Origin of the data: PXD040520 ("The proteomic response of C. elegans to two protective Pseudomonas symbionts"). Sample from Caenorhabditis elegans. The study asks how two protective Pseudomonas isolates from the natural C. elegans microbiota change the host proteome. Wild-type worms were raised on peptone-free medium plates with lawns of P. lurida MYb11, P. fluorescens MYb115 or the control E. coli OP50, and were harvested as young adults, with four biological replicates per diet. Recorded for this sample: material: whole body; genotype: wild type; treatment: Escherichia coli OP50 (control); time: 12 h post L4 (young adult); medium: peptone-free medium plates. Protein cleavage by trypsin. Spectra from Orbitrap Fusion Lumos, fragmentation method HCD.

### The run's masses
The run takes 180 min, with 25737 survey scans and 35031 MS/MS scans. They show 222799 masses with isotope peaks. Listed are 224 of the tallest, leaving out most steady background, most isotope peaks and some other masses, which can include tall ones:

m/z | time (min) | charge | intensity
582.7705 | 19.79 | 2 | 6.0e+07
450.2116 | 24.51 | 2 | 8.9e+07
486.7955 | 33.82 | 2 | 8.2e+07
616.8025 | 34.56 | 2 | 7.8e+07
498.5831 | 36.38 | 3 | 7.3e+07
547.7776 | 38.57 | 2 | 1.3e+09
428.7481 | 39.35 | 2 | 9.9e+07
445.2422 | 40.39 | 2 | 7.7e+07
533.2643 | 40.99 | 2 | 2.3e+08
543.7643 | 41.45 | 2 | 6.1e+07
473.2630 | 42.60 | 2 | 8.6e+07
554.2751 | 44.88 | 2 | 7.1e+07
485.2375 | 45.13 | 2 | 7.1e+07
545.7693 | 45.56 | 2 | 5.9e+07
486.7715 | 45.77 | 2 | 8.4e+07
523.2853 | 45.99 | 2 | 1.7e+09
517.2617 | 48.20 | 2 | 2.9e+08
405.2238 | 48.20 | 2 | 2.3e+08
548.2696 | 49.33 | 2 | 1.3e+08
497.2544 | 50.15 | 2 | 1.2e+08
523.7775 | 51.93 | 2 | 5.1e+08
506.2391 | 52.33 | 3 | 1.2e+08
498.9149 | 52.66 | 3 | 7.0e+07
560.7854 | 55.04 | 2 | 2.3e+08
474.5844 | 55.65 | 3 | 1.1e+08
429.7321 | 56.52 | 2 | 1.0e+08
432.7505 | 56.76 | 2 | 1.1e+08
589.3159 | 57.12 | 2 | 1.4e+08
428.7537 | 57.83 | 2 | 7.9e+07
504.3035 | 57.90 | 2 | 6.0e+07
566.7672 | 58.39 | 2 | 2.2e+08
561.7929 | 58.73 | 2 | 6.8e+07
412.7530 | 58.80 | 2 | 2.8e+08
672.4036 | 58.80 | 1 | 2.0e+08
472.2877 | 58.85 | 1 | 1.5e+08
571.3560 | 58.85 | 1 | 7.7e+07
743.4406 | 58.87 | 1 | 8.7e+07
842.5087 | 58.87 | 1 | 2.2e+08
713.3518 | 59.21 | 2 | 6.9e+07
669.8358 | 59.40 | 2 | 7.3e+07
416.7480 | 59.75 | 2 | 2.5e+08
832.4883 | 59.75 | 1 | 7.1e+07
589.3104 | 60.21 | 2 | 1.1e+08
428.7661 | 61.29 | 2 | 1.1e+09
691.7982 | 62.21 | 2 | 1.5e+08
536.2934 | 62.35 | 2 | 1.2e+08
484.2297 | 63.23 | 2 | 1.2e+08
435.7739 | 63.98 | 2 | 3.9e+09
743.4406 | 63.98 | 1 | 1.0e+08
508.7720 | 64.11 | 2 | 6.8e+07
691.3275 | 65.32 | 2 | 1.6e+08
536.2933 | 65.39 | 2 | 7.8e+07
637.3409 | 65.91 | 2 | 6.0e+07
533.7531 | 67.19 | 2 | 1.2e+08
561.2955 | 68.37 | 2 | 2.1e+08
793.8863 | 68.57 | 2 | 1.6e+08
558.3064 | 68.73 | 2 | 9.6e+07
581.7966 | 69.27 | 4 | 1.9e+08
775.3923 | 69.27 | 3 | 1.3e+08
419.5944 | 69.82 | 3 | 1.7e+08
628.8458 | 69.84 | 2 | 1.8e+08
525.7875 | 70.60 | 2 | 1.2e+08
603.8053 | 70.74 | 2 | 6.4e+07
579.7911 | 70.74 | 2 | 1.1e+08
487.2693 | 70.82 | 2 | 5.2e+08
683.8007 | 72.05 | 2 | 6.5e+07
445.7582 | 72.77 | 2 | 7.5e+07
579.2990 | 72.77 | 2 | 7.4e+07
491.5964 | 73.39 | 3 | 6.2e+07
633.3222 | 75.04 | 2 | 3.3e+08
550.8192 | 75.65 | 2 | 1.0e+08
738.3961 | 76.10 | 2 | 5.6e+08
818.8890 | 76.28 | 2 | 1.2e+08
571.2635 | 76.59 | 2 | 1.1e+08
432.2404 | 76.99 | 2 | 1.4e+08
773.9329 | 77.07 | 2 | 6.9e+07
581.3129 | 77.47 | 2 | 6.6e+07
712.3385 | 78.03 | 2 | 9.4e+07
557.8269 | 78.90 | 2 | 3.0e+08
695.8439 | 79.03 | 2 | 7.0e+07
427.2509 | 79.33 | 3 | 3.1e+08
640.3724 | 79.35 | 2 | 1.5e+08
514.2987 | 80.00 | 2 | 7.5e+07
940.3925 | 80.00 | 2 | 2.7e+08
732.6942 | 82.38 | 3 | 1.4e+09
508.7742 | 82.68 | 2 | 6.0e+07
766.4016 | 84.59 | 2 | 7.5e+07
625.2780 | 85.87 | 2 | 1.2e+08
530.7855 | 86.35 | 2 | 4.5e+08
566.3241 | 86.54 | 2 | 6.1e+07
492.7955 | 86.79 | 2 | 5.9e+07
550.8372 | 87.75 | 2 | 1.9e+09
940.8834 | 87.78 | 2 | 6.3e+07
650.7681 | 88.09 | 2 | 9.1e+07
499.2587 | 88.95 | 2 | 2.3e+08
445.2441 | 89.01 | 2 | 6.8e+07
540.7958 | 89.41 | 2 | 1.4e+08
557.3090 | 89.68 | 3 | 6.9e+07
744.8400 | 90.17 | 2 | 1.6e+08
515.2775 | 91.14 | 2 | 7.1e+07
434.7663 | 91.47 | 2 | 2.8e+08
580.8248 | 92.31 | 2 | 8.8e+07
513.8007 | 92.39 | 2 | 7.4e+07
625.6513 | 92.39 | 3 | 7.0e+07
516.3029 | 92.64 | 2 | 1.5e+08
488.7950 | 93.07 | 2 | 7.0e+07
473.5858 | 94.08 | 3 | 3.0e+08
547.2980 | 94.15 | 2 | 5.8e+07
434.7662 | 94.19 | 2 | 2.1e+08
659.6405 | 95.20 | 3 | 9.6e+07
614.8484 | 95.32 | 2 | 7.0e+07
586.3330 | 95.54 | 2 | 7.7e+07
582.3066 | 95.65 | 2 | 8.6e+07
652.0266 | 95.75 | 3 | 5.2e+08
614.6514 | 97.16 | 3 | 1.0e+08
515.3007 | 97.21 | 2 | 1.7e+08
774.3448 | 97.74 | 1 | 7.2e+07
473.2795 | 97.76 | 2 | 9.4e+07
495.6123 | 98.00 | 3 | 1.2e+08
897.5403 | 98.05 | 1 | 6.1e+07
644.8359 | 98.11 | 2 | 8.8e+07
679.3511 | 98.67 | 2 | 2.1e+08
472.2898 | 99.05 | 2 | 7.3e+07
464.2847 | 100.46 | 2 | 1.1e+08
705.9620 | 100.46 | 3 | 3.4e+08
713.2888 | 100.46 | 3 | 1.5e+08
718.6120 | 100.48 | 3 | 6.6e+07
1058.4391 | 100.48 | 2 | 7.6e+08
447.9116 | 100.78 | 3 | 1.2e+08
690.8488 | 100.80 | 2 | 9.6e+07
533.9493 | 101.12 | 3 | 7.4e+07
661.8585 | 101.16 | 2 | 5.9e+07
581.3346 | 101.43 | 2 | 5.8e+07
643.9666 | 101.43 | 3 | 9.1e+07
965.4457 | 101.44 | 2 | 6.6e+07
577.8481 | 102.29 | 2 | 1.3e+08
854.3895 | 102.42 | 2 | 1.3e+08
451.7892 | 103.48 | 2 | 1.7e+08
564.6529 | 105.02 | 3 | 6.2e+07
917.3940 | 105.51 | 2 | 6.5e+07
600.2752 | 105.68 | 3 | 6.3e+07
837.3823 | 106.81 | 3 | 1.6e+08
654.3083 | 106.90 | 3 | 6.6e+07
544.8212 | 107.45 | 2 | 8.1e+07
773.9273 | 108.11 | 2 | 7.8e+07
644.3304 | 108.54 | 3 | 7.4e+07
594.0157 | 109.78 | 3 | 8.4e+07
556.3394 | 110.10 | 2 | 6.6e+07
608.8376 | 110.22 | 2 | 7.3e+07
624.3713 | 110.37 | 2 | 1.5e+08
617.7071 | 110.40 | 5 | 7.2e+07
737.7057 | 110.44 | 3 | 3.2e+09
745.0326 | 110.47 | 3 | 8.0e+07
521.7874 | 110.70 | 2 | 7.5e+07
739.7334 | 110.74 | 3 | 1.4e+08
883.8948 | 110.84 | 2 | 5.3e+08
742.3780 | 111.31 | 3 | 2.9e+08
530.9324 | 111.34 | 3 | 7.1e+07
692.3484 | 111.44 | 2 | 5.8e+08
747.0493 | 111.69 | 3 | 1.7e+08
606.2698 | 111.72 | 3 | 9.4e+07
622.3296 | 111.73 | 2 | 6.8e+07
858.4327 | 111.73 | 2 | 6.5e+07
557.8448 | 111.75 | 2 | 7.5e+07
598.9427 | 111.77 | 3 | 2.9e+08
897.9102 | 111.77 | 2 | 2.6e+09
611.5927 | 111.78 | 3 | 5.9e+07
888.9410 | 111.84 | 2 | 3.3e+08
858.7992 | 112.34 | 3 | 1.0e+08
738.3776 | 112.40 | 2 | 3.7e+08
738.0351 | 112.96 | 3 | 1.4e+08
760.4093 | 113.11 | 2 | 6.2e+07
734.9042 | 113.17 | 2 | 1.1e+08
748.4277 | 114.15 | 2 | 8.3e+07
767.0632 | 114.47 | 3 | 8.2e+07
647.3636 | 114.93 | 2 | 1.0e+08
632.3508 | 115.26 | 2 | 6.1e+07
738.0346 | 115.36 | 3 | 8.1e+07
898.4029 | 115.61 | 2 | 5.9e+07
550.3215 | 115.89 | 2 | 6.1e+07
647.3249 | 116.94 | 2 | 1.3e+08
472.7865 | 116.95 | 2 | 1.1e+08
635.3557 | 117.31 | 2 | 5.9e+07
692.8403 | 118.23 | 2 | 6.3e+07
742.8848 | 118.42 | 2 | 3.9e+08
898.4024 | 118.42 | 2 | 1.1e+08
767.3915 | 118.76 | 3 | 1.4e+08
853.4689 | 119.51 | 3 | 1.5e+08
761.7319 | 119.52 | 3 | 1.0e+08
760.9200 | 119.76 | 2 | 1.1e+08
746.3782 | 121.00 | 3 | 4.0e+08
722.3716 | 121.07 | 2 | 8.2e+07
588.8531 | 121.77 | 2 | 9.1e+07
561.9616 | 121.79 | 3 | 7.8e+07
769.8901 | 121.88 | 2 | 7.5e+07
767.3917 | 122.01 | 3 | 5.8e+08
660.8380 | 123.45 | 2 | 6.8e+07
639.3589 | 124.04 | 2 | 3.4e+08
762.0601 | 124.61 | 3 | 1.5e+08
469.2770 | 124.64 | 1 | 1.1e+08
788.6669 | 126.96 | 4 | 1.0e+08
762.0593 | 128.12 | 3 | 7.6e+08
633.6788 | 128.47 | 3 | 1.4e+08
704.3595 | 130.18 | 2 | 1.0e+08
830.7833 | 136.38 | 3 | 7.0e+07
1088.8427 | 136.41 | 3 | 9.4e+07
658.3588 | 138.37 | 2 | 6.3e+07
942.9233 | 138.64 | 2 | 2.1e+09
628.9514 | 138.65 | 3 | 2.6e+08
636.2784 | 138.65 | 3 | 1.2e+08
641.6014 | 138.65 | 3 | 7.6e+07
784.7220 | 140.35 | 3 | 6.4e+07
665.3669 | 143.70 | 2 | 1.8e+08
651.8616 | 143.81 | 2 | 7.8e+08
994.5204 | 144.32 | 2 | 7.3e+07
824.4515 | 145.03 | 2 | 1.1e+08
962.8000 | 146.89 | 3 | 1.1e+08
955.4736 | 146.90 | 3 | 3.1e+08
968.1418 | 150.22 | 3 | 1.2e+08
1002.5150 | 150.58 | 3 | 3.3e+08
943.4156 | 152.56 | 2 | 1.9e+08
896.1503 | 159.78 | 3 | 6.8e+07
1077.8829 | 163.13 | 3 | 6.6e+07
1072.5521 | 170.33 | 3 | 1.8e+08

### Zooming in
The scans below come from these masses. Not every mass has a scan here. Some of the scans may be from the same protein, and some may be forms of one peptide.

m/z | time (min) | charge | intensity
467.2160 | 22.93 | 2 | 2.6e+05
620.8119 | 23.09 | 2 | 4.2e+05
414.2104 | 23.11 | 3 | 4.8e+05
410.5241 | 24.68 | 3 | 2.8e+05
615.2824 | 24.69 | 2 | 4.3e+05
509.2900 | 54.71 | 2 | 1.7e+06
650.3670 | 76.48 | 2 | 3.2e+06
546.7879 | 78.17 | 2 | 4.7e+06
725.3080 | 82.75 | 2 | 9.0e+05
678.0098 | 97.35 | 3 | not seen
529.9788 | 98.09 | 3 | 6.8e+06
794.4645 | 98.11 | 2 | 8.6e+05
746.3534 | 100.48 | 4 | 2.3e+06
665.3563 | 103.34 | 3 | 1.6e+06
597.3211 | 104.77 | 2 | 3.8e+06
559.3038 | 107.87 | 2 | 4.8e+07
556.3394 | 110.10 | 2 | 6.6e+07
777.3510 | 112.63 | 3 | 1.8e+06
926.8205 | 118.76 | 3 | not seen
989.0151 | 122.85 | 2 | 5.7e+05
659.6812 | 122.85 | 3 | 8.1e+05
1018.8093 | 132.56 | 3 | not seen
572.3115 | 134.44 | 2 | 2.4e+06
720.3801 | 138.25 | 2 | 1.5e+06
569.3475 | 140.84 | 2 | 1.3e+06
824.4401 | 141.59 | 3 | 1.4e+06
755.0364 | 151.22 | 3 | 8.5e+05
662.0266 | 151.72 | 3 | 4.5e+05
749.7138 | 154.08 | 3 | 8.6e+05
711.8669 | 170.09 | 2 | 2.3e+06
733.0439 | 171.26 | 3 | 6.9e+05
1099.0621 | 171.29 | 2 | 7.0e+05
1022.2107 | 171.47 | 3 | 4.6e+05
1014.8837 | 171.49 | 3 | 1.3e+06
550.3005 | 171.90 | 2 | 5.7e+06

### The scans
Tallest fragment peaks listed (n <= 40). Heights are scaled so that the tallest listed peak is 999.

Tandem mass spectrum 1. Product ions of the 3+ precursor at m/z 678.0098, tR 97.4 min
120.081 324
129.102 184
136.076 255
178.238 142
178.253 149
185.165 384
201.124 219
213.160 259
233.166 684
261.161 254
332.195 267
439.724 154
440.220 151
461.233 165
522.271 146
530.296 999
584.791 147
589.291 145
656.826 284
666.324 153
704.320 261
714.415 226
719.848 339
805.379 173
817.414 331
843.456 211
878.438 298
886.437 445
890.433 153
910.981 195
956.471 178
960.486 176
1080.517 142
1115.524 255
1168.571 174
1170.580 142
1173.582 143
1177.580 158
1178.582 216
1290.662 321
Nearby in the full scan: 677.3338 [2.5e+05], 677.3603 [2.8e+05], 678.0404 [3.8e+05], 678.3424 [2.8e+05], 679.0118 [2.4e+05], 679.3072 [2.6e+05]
Assignment: LFAYVHQQDILNEEGQK
How sure: good, 90%
From: Uncharacterized helicase C28H8.3 (C28H8.3, Q09475)
Fragment assignments:
F immonium	120.081
y1-H2O	129.102
Y immonium	136.076
a2	233.166
b2	261.161
b3	332.195
y4	461.233
y6	704.320
y12^2	719.848
y7	817.414
y15^2	886.437
y10	1173.582

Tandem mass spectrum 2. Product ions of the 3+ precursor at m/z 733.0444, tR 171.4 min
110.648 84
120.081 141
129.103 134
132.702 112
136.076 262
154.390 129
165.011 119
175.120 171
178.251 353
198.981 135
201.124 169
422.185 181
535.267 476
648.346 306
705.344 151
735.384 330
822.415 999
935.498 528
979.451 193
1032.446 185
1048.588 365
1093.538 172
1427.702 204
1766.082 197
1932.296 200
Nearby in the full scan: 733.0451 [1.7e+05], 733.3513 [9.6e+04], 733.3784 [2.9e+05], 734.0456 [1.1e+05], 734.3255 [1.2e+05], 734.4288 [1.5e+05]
Assignment: GSDTFDTLAAAVILSSLIC(cam)SR
How sure: good, 90%
From: Uncharacterized helicase C28H8.3 (C28H8.3, Q09475)
Fragment assignments:
F immonium	120.081
y1	175.120
internal LS	201.124
y3	422.185
y4	535.267
y5	648.346
y6	735.384
y7	822.415
y8	935.498
b10	979.451
y9	1048.588

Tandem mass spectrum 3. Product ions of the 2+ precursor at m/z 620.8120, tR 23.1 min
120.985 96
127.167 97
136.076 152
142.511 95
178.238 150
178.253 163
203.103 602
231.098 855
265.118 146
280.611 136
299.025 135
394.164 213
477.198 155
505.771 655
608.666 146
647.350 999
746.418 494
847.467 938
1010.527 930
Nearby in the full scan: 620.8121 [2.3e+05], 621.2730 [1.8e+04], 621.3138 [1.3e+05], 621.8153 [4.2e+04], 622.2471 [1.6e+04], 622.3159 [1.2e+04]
Assignment: TEYTVSEQRK
How sure: good, 90%
From: Large ribosomal subunit protein eL6 (rpl-6, P47991)
Fragment assignments:
Y immonium	136.076
a2	203.103
b2	231.098
internal YT	265.118
b3	394.164
b4-H2O	477.198
y8^2	505.771
y5	647.350
y6	746.418
y7	847.467
y8	1010.527

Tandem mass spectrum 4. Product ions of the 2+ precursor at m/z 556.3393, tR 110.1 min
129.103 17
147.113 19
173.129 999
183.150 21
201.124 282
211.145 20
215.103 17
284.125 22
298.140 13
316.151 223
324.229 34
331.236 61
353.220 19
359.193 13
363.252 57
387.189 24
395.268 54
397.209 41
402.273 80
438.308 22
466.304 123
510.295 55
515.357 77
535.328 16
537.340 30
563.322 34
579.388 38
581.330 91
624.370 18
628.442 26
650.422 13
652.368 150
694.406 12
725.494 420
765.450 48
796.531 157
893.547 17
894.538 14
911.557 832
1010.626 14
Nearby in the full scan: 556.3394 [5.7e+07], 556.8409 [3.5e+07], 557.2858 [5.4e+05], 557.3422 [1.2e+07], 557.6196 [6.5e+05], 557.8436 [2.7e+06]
Assignment: TVDAPILAAIK
How sure: firm, 99%
From: Large ribosomal subunit protein eL6 (rpl-6, P47991)
Fragment assignments:
y1-H2O	129.103
y1	147.113
a2	173.129
internal PI-CO	183.150
b2	201.124
internal PI	211.145
internal VD	215.103
internal DAP	284.125
b3-H2O	298.140
b3	316.151
internal PIL	324.229
y3	331.236
a4	359.193
y7^2	363.252
b4	387.189
internal APIL	395.268
internal DAPI	397.209
y4	402.273
internal PILAA	466.304
y5	515.357
internal PILAAI	579.388
y6	628.442
y7	725.494
y8	796.531
y9-H2O	893.547
y9-NH3	894.538
y9	911.557
y10	1010.626

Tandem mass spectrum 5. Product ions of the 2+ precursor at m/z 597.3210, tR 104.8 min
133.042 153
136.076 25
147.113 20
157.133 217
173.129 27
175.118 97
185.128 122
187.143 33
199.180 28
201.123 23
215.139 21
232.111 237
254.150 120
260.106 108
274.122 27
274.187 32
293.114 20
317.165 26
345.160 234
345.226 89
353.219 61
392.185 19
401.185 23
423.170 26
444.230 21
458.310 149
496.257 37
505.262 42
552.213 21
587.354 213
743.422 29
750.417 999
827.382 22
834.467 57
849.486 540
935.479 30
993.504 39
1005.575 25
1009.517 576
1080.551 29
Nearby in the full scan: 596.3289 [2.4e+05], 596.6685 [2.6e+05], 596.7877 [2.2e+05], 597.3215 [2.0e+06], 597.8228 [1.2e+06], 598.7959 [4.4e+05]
Assignment: ALC(cam)VYEIAVR
How sure: firm, 99%
From: Uncharacterized helicase C28H8.3 (C28H8.3, Q09475)
Fragment assignments:
C(cam) immonium	133.042
Y immonium	136.076
a2	157.133
y1	175.118
b2	185.128
internal C(cam)V-CO	232.111
internal C(cam)V	260.106
internal LC(cam)	274.122
y2	274.187
internal YE	293.114
a3	317.165
b3	345.160
y3	345.226
internal VYE	392.185
internal C(cam)VY	423.170
b4	444.230
y4	458.310
y8-H2O^2	496.257
y8^2	505.262
internal C(cam)VYE	552.213
y5	587.354
y6	750.417
y7	849.486
y8	1009.517

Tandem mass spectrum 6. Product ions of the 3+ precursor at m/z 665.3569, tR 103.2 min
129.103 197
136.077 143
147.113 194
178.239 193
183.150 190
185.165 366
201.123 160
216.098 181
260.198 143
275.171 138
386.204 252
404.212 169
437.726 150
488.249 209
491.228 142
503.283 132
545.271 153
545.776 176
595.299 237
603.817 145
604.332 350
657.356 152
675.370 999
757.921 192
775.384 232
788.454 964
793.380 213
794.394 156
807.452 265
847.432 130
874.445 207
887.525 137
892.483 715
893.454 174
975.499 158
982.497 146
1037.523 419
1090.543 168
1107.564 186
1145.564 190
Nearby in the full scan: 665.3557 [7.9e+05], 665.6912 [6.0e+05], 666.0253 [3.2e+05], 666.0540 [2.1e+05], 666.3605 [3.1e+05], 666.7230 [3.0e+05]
Assignment: QLHEPSTVTNVLATVEQK
How sure: firm, 99%
From: Receptor expression-enhancing protein (yop-1, Q9N4G8)
Fragment assignments:
y1-H2O	129.103
y1	147.113
internal TV	201.123
internal TN	216.098
y2	275.171
y3-H2O	386.204
y3	404.212
b8-H2O^2	437.726
b9-H2O^2	488.249
b4-NH3	491.228
y4	503.283
b10-H2O^2	545.271
b10-H2O^2 13C	545.776
b11-NH3^2	595.299
b11^2	603.817
y5	604.332
y6-H2O	657.356
y6	675.370
b7-H2O	775.384
y7	788.454
b7	793.380
b8-H2O	874.445
y8	887.525
b9-H2O	975.499
b10	1107.564

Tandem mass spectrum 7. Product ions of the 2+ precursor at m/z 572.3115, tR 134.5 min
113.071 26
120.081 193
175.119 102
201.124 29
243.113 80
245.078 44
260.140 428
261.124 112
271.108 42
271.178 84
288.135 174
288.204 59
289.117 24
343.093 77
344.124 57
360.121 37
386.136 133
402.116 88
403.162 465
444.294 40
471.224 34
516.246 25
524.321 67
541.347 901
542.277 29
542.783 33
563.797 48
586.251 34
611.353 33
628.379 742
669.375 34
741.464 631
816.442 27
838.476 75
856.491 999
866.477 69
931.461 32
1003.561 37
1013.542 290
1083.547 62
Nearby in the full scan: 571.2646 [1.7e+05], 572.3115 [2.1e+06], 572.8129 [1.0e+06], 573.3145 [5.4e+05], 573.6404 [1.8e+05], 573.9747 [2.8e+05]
Assignment: (+26)-NFDLSPGVLR
How sure: fair, 70%
From: Large ribosomal subunit protein eL6 (rpl-6, P47991), if the peptide is right
Fragment assignments:
a1	113.071
F immonium	120.081
y1	175.119
internal LS	201.124
a2	260.140
b2-NH3	271.108
y5^2	271.178
b2	288.135
y2	288.204
b3-NH3	386.136
b3	403.162
y4	444.294
b4	516.246
y5-NH3	524.321
y5	541.347
parent-NH3^2	563.797
b5-NH3	586.251
y6-NH3	611.353
y6	628.379
y7	741.464
y8-H2O	838.476
y8	856.491
y9	1003.561

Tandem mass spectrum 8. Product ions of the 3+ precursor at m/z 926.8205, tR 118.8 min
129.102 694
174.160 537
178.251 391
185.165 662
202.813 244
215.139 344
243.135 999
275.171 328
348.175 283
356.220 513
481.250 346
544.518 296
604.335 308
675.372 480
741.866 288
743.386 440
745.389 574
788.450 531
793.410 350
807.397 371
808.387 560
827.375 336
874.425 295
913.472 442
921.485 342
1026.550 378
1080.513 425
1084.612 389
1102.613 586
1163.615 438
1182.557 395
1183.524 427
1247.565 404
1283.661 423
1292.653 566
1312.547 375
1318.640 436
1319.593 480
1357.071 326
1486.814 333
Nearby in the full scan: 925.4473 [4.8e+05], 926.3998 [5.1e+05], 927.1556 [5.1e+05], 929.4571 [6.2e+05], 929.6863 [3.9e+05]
Relative to scan 6, this peptide measures about 784.39 Da heavier. Recurring here: that scan's y2, y5, y6 and y7.
Assignment: VLDDVDKQLHEPSTVTNVLATVEQK
How sure: good, 90%
From: Receptor expression-enhancing protein (yop-1, Q9N4G8)
Fragment assignments:
y1-H2O	129.102
a2	185.165
y2	275.171
y5	604.335
y6	675.372
y7	788.450
b8	913.472
b9	1026.550
y10-H2O	1084.612
y10	1102.613
b10	1163.615
y23^2	1283.661
b11	1292.653
y14	1486.814

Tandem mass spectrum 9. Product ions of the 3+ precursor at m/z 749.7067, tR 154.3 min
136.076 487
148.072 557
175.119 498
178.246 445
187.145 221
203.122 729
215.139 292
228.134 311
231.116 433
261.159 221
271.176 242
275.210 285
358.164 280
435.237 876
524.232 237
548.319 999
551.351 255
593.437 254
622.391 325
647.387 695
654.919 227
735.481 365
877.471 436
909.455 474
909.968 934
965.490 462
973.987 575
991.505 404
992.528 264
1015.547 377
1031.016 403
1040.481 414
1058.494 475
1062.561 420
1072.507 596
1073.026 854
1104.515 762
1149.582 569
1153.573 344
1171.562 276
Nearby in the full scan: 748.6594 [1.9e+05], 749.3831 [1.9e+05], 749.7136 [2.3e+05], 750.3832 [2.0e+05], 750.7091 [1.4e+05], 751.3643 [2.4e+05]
Assignment: MVYSIFDELSANETVLPYR
How sure: firm, 99%
From: Uncharacterized helicase C28H8.3 (C28H8.3, Q09475)
Fragment assignments:
Y immonium	136.076
y1	175.119
a2	203.122
b2	231.116
y3	435.237
y4	548.319
y5	647.387
y7	877.471
y8	991.505
y9	1062.561
y10	1149.582

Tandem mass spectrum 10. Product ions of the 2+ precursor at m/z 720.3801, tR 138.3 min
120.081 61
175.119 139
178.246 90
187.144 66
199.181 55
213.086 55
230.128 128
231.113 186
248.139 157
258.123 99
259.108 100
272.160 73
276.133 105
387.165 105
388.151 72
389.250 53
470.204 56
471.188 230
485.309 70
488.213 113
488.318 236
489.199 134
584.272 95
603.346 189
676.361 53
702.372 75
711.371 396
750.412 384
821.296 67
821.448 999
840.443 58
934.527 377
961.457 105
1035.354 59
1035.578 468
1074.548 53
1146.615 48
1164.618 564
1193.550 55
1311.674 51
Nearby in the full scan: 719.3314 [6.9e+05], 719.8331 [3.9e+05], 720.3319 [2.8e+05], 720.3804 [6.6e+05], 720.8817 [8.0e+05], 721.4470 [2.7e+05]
Assignment: QFETIAFDVLTR
How sure: firm, 99%
From: Uncharacterized helicase C28H8.3 (C28H8.3, Q09475)
Fragment assignments:
F immonium	120.081
y1	175.119
a2	248.139
b2-H2O	258.123
b2-NH3	259.108
b2	276.133
b3-H2O	387.165
b3-NH3	388.151
y3	389.250
b4-H2O	488.213
y4	488.318
b4-NH3	489.199
y5	603.346
parent-H2O^2	711.371
y6	750.412
y7	821.448
y8	934.527
y9	1035.578
y10-H2O	1146.615
y10	1164.618
y11	1311.674

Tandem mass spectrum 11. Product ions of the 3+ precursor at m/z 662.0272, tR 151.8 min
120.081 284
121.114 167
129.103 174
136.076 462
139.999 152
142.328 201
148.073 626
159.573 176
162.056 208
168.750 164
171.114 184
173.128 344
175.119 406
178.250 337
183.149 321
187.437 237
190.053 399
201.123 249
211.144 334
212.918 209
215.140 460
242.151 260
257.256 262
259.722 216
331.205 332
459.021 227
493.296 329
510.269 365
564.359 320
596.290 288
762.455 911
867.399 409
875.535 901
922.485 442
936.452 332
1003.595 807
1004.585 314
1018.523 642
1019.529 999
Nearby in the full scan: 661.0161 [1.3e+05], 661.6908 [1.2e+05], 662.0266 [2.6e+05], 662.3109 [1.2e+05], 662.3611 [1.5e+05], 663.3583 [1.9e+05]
Assignment: TVM(ox)FGVDTLQLTPLLYR as its M+1 isotope
How sure: firm, 99%
From: Uncharacterized helicase C28H8.3 (C28H8.3, Q09475)
Fragment assignments:
F immonium	120.081
Y immonium	136.076
a2	173.128
y1	175.119
b2	201.123
y5^2	331.205
y8-H2O^2	493.296
y6	762.455
b8	867.399
y7	875.535
y8	1003.595

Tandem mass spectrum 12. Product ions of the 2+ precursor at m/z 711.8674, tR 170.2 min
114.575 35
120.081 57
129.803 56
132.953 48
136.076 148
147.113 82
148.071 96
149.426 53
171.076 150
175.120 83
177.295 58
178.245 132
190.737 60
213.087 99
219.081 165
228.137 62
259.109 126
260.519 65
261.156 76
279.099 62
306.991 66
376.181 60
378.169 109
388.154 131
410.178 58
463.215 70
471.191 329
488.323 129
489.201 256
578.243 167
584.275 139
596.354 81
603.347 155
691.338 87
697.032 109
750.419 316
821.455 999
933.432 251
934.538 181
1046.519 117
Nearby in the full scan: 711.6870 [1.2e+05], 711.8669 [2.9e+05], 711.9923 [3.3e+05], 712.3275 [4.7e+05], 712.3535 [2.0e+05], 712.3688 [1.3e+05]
Against scan 10, this peptide measures about 17.03 Da lighter. The peaks in common include that scan's y1, y4, y5, y6, y7 and y8. Shifted by that mass: that scan's b2 to 259.109.
Assignment: (pyro)-QFETIAFDVLTR
How sure: firm, 99%
From: Uncharacterized helicase C28H8.3 (C28H8.3, Q09475)
Fragment assignments:
F immonium	120.081
y1	175.120
b2	259.109
internal FET	378.169
b3	388.154
b4-H2O	471.191
y4	488.323
b4	489.201
b5-H2O	584.275
y5	603.347
y6	750.419
y7	821.455
y8	934.538

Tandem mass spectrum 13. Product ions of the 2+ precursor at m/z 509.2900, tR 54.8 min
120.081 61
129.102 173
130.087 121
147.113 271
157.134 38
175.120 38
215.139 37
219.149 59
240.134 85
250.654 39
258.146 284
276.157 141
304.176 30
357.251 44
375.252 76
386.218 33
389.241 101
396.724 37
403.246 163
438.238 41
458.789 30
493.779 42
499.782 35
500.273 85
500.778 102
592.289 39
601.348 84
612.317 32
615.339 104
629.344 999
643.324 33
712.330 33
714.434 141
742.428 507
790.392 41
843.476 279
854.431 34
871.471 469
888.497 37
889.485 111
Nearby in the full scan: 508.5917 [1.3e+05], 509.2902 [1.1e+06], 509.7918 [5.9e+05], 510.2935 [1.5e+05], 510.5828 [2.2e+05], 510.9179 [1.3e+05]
Assignment: RFVPEIEK
How sure: firm, 99%
From: Uncharacterized helicase C28H8.3 (C28H8.3, Q09475)
Fragment assignments:
F immonium	120.081
y1-H2O	129.102
y1-NH3	130.087
y1	147.113
b4^2	250.654
y2-H2O	258.146
y2	276.157
b2	304.176
a3	375.252
b3-NH3	386.218
y3	389.241
b3	403.246
y4-H2O	500.273
parent-NH3^2	500.778
a5	601.348
b5-NH3	612.317
y5	615.339
b5	629.344
a6	714.434
b6	742.428
a7	843.476
b7	871.471

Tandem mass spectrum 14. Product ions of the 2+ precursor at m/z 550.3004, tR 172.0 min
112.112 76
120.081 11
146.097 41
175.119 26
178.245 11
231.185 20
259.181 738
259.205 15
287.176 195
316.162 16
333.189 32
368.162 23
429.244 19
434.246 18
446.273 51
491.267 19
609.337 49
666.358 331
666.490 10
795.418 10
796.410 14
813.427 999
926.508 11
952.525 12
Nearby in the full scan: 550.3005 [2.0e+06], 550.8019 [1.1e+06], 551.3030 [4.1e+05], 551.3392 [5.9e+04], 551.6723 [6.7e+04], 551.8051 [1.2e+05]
Assignment: (+26)-FLFGYLGTR
How sure: fair, 80%
From: Large ribosomal subunit protein eL6 (rpl-6, P47991), if the peptide is right
Fragment assignments:
F immonium	120.081
a1	146.097
y1	175.119
a2	259.181
b2	287.176
y3-NH3	316.162
y3	333.189
internal FGY	368.162
y4-NH3	429.244
b3	434.246
y4	446.273
b4	491.267
y5	609.337
y6	666.358
y7-H2O	795.418
y7	813.427
y8	926.508

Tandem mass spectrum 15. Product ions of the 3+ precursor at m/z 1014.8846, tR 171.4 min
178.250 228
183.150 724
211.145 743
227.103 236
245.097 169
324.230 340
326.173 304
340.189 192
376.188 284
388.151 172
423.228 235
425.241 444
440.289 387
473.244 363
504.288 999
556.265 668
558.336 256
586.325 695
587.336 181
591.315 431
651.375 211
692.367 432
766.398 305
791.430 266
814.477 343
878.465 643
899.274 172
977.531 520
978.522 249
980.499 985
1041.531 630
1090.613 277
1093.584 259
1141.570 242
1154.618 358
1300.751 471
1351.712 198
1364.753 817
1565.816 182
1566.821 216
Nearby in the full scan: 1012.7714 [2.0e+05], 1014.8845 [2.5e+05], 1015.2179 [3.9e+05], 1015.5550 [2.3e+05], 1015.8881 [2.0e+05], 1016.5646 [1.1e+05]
Assignment: LFDPIPEITDPLVDLPILYSVTSPM(ox)IK
How sure: firm, 99%
From: Uncharacterized helicase C28H8.3 (C28H8.3, Q09475)
Fragment assignments:
internal PI-CO	183.150
internal PI	211.145
internal PE	227.103
internal PM(ox)	245.097
internal LPI	324.230
internal DPI	326.173
internal IPE	340.189
b3	376.188
internal DPIP	423.228
internal DPLV	425.241
y4-CH4SO	440.289
b4	473.244
y4	504.288
internal PEITD	556.265
b5	586.325
y5	591.315
internal PIPEIT	651.375
y6	692.367
y7	791.430
y8	878.465
y9-CH4SO	977.531
y9	1041.531
y10-CH4SO	1090.613
b10	1141.570
y10	1154.618
y12-CH4SO	1300.751
b12	1351.712
y12	1364.753
b14	1565.816
b14 13C	1566.821

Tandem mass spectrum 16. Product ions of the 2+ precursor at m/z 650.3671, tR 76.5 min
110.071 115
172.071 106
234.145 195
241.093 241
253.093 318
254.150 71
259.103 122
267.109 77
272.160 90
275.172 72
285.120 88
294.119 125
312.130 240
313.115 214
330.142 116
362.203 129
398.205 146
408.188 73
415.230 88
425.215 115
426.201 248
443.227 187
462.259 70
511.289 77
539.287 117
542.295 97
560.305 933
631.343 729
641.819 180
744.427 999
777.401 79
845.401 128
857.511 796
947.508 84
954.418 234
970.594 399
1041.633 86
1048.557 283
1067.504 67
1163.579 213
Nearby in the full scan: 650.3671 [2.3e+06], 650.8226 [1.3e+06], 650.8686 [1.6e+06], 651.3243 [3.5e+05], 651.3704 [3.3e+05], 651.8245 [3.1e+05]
Assignment: GNSALIIAPTSAGK
How sure: firm, 98%
From: Uncharacterized helicase C28H8.3 (C28H8.3, Q09475)
Fragment assignments:
b2	172.071
b3-H2O	241.093
internal SAL-H2O	254.150
b3	259.103
internal SAL	272.160
y3	275.172
b4-H2O	312.130
b4-NH3	313.115
b4	330.142
y4	362.203
a5	415.230
b5-H2O	425.215
b5-NH3	426.201
b5	443.227
b6-NH3	539.287
y6-H2O	542.295
y6	560.305
y7	631.343
y8	744.427
y9	857.511
y10	970.594
y11	1041.633

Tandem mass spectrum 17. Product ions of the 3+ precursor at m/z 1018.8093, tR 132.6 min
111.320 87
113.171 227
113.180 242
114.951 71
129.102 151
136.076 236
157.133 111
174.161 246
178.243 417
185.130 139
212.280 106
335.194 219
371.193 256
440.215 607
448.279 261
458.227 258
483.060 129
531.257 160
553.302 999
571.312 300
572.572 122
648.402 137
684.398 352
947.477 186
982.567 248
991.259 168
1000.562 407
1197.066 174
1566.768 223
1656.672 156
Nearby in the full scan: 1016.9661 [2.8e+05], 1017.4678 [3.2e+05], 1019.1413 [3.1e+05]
Assignment: not identified

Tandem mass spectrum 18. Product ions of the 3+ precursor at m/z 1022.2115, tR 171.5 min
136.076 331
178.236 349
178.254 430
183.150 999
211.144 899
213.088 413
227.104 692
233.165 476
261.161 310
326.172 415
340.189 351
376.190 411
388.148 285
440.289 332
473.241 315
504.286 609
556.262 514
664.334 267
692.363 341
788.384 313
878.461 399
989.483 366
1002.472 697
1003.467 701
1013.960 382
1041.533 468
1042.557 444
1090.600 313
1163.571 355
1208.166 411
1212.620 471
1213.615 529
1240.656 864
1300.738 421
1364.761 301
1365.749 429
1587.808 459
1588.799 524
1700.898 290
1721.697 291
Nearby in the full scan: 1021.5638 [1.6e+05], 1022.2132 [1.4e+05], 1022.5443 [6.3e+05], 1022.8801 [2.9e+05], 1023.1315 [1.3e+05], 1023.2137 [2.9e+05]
Assignment: LFDPIPEITDPLVDLPILYSVTSPM(ox)IK, carrying a sodium ion in place of a proton (+21.982 Da) at an undetermined site
How sure: speculative, 35%
From: Uncharacterized helicase C28H8.3 (C28H8.3, Q09475), if the peptide is right
Fragment assignments:
Y immonium	136.076
a2	233.165
b2	261.161
internal DPI	326.172
b3	376.190
y4-CH4SO	440.289
b4	473.241
y4	504.286
y6	692.363
y8	878.461
y9	1041.533
b10	1163.571
y12	1364.761
b14	1587.808
b14 13C	1588.799
b15	1700.898

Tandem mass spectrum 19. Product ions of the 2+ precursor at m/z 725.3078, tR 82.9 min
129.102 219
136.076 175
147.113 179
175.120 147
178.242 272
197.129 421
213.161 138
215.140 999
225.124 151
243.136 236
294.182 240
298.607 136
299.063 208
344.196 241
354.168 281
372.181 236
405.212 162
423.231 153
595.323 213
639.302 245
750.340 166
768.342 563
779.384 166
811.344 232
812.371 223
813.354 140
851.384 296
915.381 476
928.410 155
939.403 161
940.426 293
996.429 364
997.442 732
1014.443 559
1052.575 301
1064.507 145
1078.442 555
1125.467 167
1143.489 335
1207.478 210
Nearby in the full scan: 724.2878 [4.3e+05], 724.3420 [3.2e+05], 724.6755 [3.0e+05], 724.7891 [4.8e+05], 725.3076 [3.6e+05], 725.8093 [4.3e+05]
Assignment: ELEYM(ox)ETDEFK
How sure: firm, 99%
From: Uncharacterized helicase C28H8.3 (C28H8.3, Q09475)
Fragment assignments:
y1-H2O	129.102
Y immonium	136.076
y1	147.113
a2	215.140
b2-H2O	225.124
b2	243.136
y2	294.182
b3-H2O	354.168
b3	372.181
y3-H2O	405.212
y3	423.231
y5	639.302
y6-H2O	750.340
y6	768.342
y7-CH4SO	851.384
y7	915.381
y8-CH4SO	1014.443
y8	1078.442
y9-CH4SO	1143.489
y9	1207.478

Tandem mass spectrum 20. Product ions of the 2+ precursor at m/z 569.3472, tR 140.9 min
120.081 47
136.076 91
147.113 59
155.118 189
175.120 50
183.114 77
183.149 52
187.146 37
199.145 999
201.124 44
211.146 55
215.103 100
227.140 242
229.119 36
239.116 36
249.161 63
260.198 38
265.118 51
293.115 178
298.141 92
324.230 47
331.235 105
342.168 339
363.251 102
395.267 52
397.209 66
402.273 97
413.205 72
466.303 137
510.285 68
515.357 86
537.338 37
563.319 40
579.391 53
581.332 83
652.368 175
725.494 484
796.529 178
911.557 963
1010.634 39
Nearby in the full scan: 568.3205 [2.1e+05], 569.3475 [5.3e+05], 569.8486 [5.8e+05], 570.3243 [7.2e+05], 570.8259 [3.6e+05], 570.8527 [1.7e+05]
Against scan 4, this peptide measures about 26.02 Da heavier. Shared peaks include scan 4's y3, y4, y5, y7, y7^2, y8, y9 and y10. Moved by the same mass: scan 4's b2 to 227.140, b3 to 342.168, b4 to 413.205.
Assignment: (+26)-TVDAPILAAIK
How sure: fair, 80%
From: Large ribosomal subunit protein eL6 (rpl-6, P47991), if the peptide is right
Fragment assignments:
y1	147.113
internal PI-CO	183.149
a2	199.145
internal PI	211.146
internal VD	215.103
b2	227.140
y2	260.198
internal PIL	324.230
y3	331.235
b3	342.168
y7^2	363.251
internal APIL	395.267
internal DAPI	397.209
y4	402.273
b4	413.205
internal PILAA	466.303
y5	515.357
internal PILAAI	579.391
y7	725.494
y8	796.529
y9	911.557
y10	1010.634

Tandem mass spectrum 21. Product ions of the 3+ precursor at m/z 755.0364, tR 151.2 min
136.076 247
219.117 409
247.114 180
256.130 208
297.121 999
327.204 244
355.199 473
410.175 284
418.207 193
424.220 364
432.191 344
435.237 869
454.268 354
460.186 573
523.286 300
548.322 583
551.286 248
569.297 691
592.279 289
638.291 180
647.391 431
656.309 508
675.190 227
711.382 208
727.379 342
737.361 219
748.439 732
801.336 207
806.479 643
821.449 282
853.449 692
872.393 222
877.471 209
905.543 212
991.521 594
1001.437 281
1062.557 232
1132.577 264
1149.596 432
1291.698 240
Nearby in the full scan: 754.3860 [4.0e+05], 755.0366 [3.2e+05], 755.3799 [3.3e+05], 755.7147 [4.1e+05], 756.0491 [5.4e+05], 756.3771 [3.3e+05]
Compared with scan 9, this peptide measures about 15.99 Da heavier. Recurring here: that scan's y3, y4, y5, y7, y8, y9 and y10.
Assignment: M(ox)VYSIFDELSANETVLPYR
How sure: firm, 99%
From: Uncharacterized helicase C28H8.3 (C28H8.3, Q09475)
Fragment assignments:
Y immonium	136.076
a2	219.117
b2	247.114
b3	410.175
y3-NH3	418.207
y3	435.237
y4	548.322
b5-H2O	592.279
y5	647.391
y6	748.439
b7	872.393
y7	877.471
y8	991.521
b8	1001.437
y9	1062.557
y10-NH3	1132.577
y10	1149.596

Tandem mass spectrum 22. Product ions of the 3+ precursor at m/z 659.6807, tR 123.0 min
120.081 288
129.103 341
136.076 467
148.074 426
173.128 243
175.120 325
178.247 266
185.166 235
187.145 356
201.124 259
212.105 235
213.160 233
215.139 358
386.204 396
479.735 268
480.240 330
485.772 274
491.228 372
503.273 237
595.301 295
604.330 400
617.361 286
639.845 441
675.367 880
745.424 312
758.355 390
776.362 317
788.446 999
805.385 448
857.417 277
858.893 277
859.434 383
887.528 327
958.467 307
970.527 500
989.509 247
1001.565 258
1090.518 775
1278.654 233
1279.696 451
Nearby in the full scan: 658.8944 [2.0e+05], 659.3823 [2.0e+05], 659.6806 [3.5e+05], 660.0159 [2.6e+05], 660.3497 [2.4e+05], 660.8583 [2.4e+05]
Against scan 6, this peptide measures about 17.03 Da lighter. The peaks in common include that scan's y4, y5, y6, y7 and y8. Moved by the same mass, divided by the ion's charge: scan 6's b7 to 776.362, b10 to 1090.518, b11^2 to 595.301.
Assignment: (pyro)-QLHEPSTVTNVLATVEQK
How sure: good, 90%
From: Receptor expression-enhancing protein (yop-1, Q9N4G8)
Fragment assignments:
y1-H2O	129.103
internal TV-CO	173.128
internal VL-CO	185.166
internal TV	201.124
internal VL	213.160
y3-H2O	386.204
b9-H2O^2	479.735
b4	491.228
y4	503.273
b11^2	595.301
y5	604.330
y6	675.367
b7-H2O	758.355
b7	776.362
y7	788.446
b8-H2O	857.417
y8	887.528
b9-H2O	958.467
y9	1001.565
b10	1090.518

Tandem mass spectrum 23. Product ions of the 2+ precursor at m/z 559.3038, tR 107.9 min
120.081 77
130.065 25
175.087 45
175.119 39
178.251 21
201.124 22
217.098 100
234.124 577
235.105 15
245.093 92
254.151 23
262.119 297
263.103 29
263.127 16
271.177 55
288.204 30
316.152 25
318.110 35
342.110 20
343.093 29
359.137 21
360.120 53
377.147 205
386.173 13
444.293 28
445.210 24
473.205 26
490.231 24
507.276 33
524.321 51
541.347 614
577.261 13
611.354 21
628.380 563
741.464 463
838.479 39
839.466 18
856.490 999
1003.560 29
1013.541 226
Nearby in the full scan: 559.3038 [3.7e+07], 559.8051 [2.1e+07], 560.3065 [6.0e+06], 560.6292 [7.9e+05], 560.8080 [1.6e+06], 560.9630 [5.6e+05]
Assignment: NFDLSPGVLR
How sure: firm, 99%
From: Large ribosomal subunit protein eL6 (rpl-6, P47991)
Fragment assignments:
F immonium	120.081
y1	175.119
internal LS	201.124
a2	234.124
b2-NH3	245.093
internal PGV	254.151
b2	262.119
internal FD	263.103
y5^2	271.177
y2	288.204
internal DLS	316.152
b3-H2O	359.137
b3-NH3	360.120
b3	377.147
y4	444.293
b4-NH3	473.205
b4	490.231
y5-NH3	524.321
y5	541.347
b5	577.261
y6-NH3	611.354
y6	628.380
y7	741.464
y8-H2O	838.479
y8-NH3	839.466
y8	856.490
y9	1003.560

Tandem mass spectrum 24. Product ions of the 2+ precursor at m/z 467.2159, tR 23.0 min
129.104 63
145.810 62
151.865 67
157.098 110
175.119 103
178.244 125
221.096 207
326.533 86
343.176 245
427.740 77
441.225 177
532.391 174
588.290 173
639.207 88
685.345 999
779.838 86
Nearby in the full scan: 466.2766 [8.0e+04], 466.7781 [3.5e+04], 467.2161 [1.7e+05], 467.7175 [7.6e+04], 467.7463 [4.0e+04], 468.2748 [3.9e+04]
Assignment: M(ox)TPFHER
How sure: firm, 99%
From: Uncharacterized helicase C28H8.3 (C28H8.3, Q09475)
Fragment assignments:
y1	175.119
a2	221.096
y5^2	343.176
y3	441.225
y4	588.290
y5	685.345

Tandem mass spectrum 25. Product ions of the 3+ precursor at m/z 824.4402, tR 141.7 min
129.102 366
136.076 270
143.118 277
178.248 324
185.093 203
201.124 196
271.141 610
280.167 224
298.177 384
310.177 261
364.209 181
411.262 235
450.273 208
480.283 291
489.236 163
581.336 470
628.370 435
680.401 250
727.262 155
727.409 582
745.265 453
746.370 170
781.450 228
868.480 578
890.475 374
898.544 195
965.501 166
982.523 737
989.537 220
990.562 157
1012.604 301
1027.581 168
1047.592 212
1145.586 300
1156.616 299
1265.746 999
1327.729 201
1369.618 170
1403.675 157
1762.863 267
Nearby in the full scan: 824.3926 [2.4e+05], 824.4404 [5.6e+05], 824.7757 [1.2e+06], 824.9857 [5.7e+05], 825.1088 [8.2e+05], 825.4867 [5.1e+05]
Assignment: GLPSLLKPYVEEYNSTVTGLYK
How sure: good, 90%
From: Uncharacterized helicase C28H8.3 (C28H8.3, Q09475)
Fragment assignments:
y1-H2O	129.102
Y immonium	136.076
a2	143.118
internal LPS-H2O	280.167
internal LPS	298.177
y2	310.177
internal LPSL	411.262
b5-H2O	450.273
y4	480.283
internal PYVE	489.236
y5	581.336
y6	680.401
y7	781.450
y8	868.480
y9-NH3	965.501
y9	982.523
y10	1145.586
y12	1403.675
y15	1762.863

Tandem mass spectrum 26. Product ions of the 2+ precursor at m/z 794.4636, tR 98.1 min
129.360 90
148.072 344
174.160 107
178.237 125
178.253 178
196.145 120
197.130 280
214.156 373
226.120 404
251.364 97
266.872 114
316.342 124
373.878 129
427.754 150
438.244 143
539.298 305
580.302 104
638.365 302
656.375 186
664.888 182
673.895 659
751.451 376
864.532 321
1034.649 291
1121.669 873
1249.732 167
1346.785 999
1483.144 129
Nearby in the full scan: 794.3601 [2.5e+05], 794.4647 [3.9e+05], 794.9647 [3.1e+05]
Assignment: QLPQSGLLLVTGPHK
How sure: firm, 99%
From: Large ribosomal subunit protein eL6 (rpl-6, P47991)
Fragment assignments:
a2	214.156
internal PQ	226.120
y4	438.244
y5	539.298
y6	638.365
y13-H2O^2	664.888
y13^2	673.895
y7	751.451
y8	864.532
y10	1034.649
y11	1121.669
y12	1249.732
y13	1346.785

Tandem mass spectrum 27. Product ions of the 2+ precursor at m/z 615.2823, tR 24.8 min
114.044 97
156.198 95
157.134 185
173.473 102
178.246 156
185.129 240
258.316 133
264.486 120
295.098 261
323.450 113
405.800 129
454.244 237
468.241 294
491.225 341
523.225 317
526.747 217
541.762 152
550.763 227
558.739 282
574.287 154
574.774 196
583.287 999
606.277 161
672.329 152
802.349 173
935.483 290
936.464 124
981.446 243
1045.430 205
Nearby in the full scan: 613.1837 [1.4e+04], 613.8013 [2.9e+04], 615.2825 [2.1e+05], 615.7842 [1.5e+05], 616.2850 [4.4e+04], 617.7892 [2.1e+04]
Assignment: LANEVRDHM(ox)E
How sure: firm, 99%
From: Receptor expression-enhancing protein (yop-1, Q9N4G8)
Fragment assignments:
a2	157.134
b2	185.129
y2	295.098
b8^2	468.241
y8-CH4SO^2	491.225
y8^2	523.225
y9-CH4SO^2	526.747
b9^2	541.762
y9^2	558.739
parent-CH4SO^2	583.287
parent-H2O^2	606.277
y6	802.349
b8	935.483
y8-CH4SO	981.446
y8	1045.430

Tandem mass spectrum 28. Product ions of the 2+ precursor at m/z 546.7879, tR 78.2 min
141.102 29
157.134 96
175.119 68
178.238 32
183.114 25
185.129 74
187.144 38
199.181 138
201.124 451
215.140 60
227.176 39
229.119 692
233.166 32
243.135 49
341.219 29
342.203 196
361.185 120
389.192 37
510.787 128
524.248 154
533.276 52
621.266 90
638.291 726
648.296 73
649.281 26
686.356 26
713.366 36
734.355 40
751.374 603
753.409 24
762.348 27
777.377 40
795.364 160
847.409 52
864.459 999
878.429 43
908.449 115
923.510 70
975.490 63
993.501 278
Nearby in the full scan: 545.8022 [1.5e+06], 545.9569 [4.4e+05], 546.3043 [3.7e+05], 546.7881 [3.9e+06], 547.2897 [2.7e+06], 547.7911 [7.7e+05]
Assignment: VELINYGER
How sure: firm, 99%
From: Uncharacterized helicase C28H8.3 (C28H8.3, Q09475)
Fragment assignments:
y1	175.119
internal LI-CO	199.181
a2	201.124
internal EL-CO	215.140
internal LI	227.176
b2	229.119
internal EL	243.135
internal LIN	341.219
b3	342.203
y3	361.185
y4	524.248
y5-NH3	621.266
y5	638.291
y6-NH3	734.355
y6	751.374
y7	864.459
y8-H2O	975.490
y8	993.501

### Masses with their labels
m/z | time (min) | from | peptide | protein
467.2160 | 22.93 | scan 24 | M(ox)TPFHER | C28H8.3
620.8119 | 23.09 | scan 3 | TEYTVSEQRK | rpl-6
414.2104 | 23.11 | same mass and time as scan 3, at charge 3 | TEYTVSEQRK | rpl-6
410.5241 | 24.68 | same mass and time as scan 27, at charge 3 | LANEVRDHM(ox)E | yop-1
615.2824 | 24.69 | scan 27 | LANEVRDHM(ox)E | yop-1
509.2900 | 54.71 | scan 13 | RFVPEIEK | C28H8.3
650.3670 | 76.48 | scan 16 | GNSALIIAPTSAGK | C28H8.3
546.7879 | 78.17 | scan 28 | VELINYGER | C28H8.3
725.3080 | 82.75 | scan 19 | ELEYM(ox)ETDEFK | C28H8.3
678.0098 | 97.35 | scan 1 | LFAYVHQQDILNEEGQK | C28H8.3
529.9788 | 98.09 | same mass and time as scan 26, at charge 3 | QLPQSGLLLVTGPHK | rpl-6
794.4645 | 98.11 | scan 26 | QLPQSGLLLVTGPHK | rpl-6
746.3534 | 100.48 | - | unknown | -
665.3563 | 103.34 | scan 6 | QLHEPSTVTNVLATVEQK | yop-1
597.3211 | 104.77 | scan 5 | ALC(cam)VYEIAVR | C28H8.3
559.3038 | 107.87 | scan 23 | NFDLSPGVLR | rpl-6
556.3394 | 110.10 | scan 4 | TVDAPILAAIK | rpl-6
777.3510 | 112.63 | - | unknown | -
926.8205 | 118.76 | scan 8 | VLDDVDKQLHEPSTVTNVLATVEQK | yop-1
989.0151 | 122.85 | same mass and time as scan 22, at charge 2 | (pyro)-QLHEPSTVTNVLATVEQK | yop-1
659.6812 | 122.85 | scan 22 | (pyro)-QLHEPSTVTNVLATVEQK | yop-1
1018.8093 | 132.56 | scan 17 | unknown | -
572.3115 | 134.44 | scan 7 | (+26)-NFDLSPGVLR (uncertain) | rpl-6, if the peptide is right
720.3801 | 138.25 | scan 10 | QFETIAFDVLTR | C28H8.3
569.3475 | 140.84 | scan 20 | (+26)-TVDAPILAAIK (uncertain) | rpl-6, if the peptide is right
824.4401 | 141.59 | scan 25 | GLPSLLKPYVEEYNSTVTGLYK | C28H8.3
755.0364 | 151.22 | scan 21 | M(ox)VYSIFDELSANETVLPYR | C28H8.3
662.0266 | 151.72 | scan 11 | TVM(ox)FGVDTLQLTPLLYR as its M+1 isotope | C28H8.3
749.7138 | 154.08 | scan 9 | MVYSIFDELSANETVLPYR | C28H8.3
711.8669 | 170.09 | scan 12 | (pyro)-QFETIAFDVLTR | C28H8.3
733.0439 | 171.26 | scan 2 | GSDTFDTLAAAVILSSLIC(cam)SR | C28H8.3
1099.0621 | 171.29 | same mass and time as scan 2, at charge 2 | GSDTFDTLAAAVILSSLIC(cam)SR | C28H8.3
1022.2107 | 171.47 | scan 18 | LFDPIPEITDPLVDLPILYSVTSPM(ox)IK + a sodium ion in place of a proton (+21.982 Da) (site open) (only a guess) | C28H8.3, if the peptide is right
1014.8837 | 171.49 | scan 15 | LFDPIPEITDPLVDLPILYSVTSPM(ox)IK | C28H8.3
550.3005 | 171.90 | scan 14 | (+26)-FLFGYLGTR (uncertain) | rpl-6, if the peptide is right

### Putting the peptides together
- Scans 1, 2, 5, 9, 10, 11, 12, 13, 15, 16, 19, 21, 24, 25 and 28: 13 peptides of Uncharacterized helicase C28H8.3 (C28H8.3, Q09475). These scans cover residues 243-254, 334-354, 409-427, 453-487, 667-676, 799-812, 969-977, 1171-1181, 1325-1341, 1393-1409, 1527-1533 and 1546-1567 of its 1714 residues. Scan 18 may belong here too.
- Scans 3, 4, 23 and 26: 4 peptides of Large ribosomal subunit protein eL6 (rpl-6, P47991). These scans cover residues 13-22, 94-108, 164-173 and 178-188 of its 217 residues. Scans 7, 14 and 20 may belong here too.
- Scans 6, 8, 22 and 27: 3 peptides of Receptor expression-enhancing protein (yop-1, Q9N4G8). These scans cover residues 10-34 and 174-183 of its 183 residues.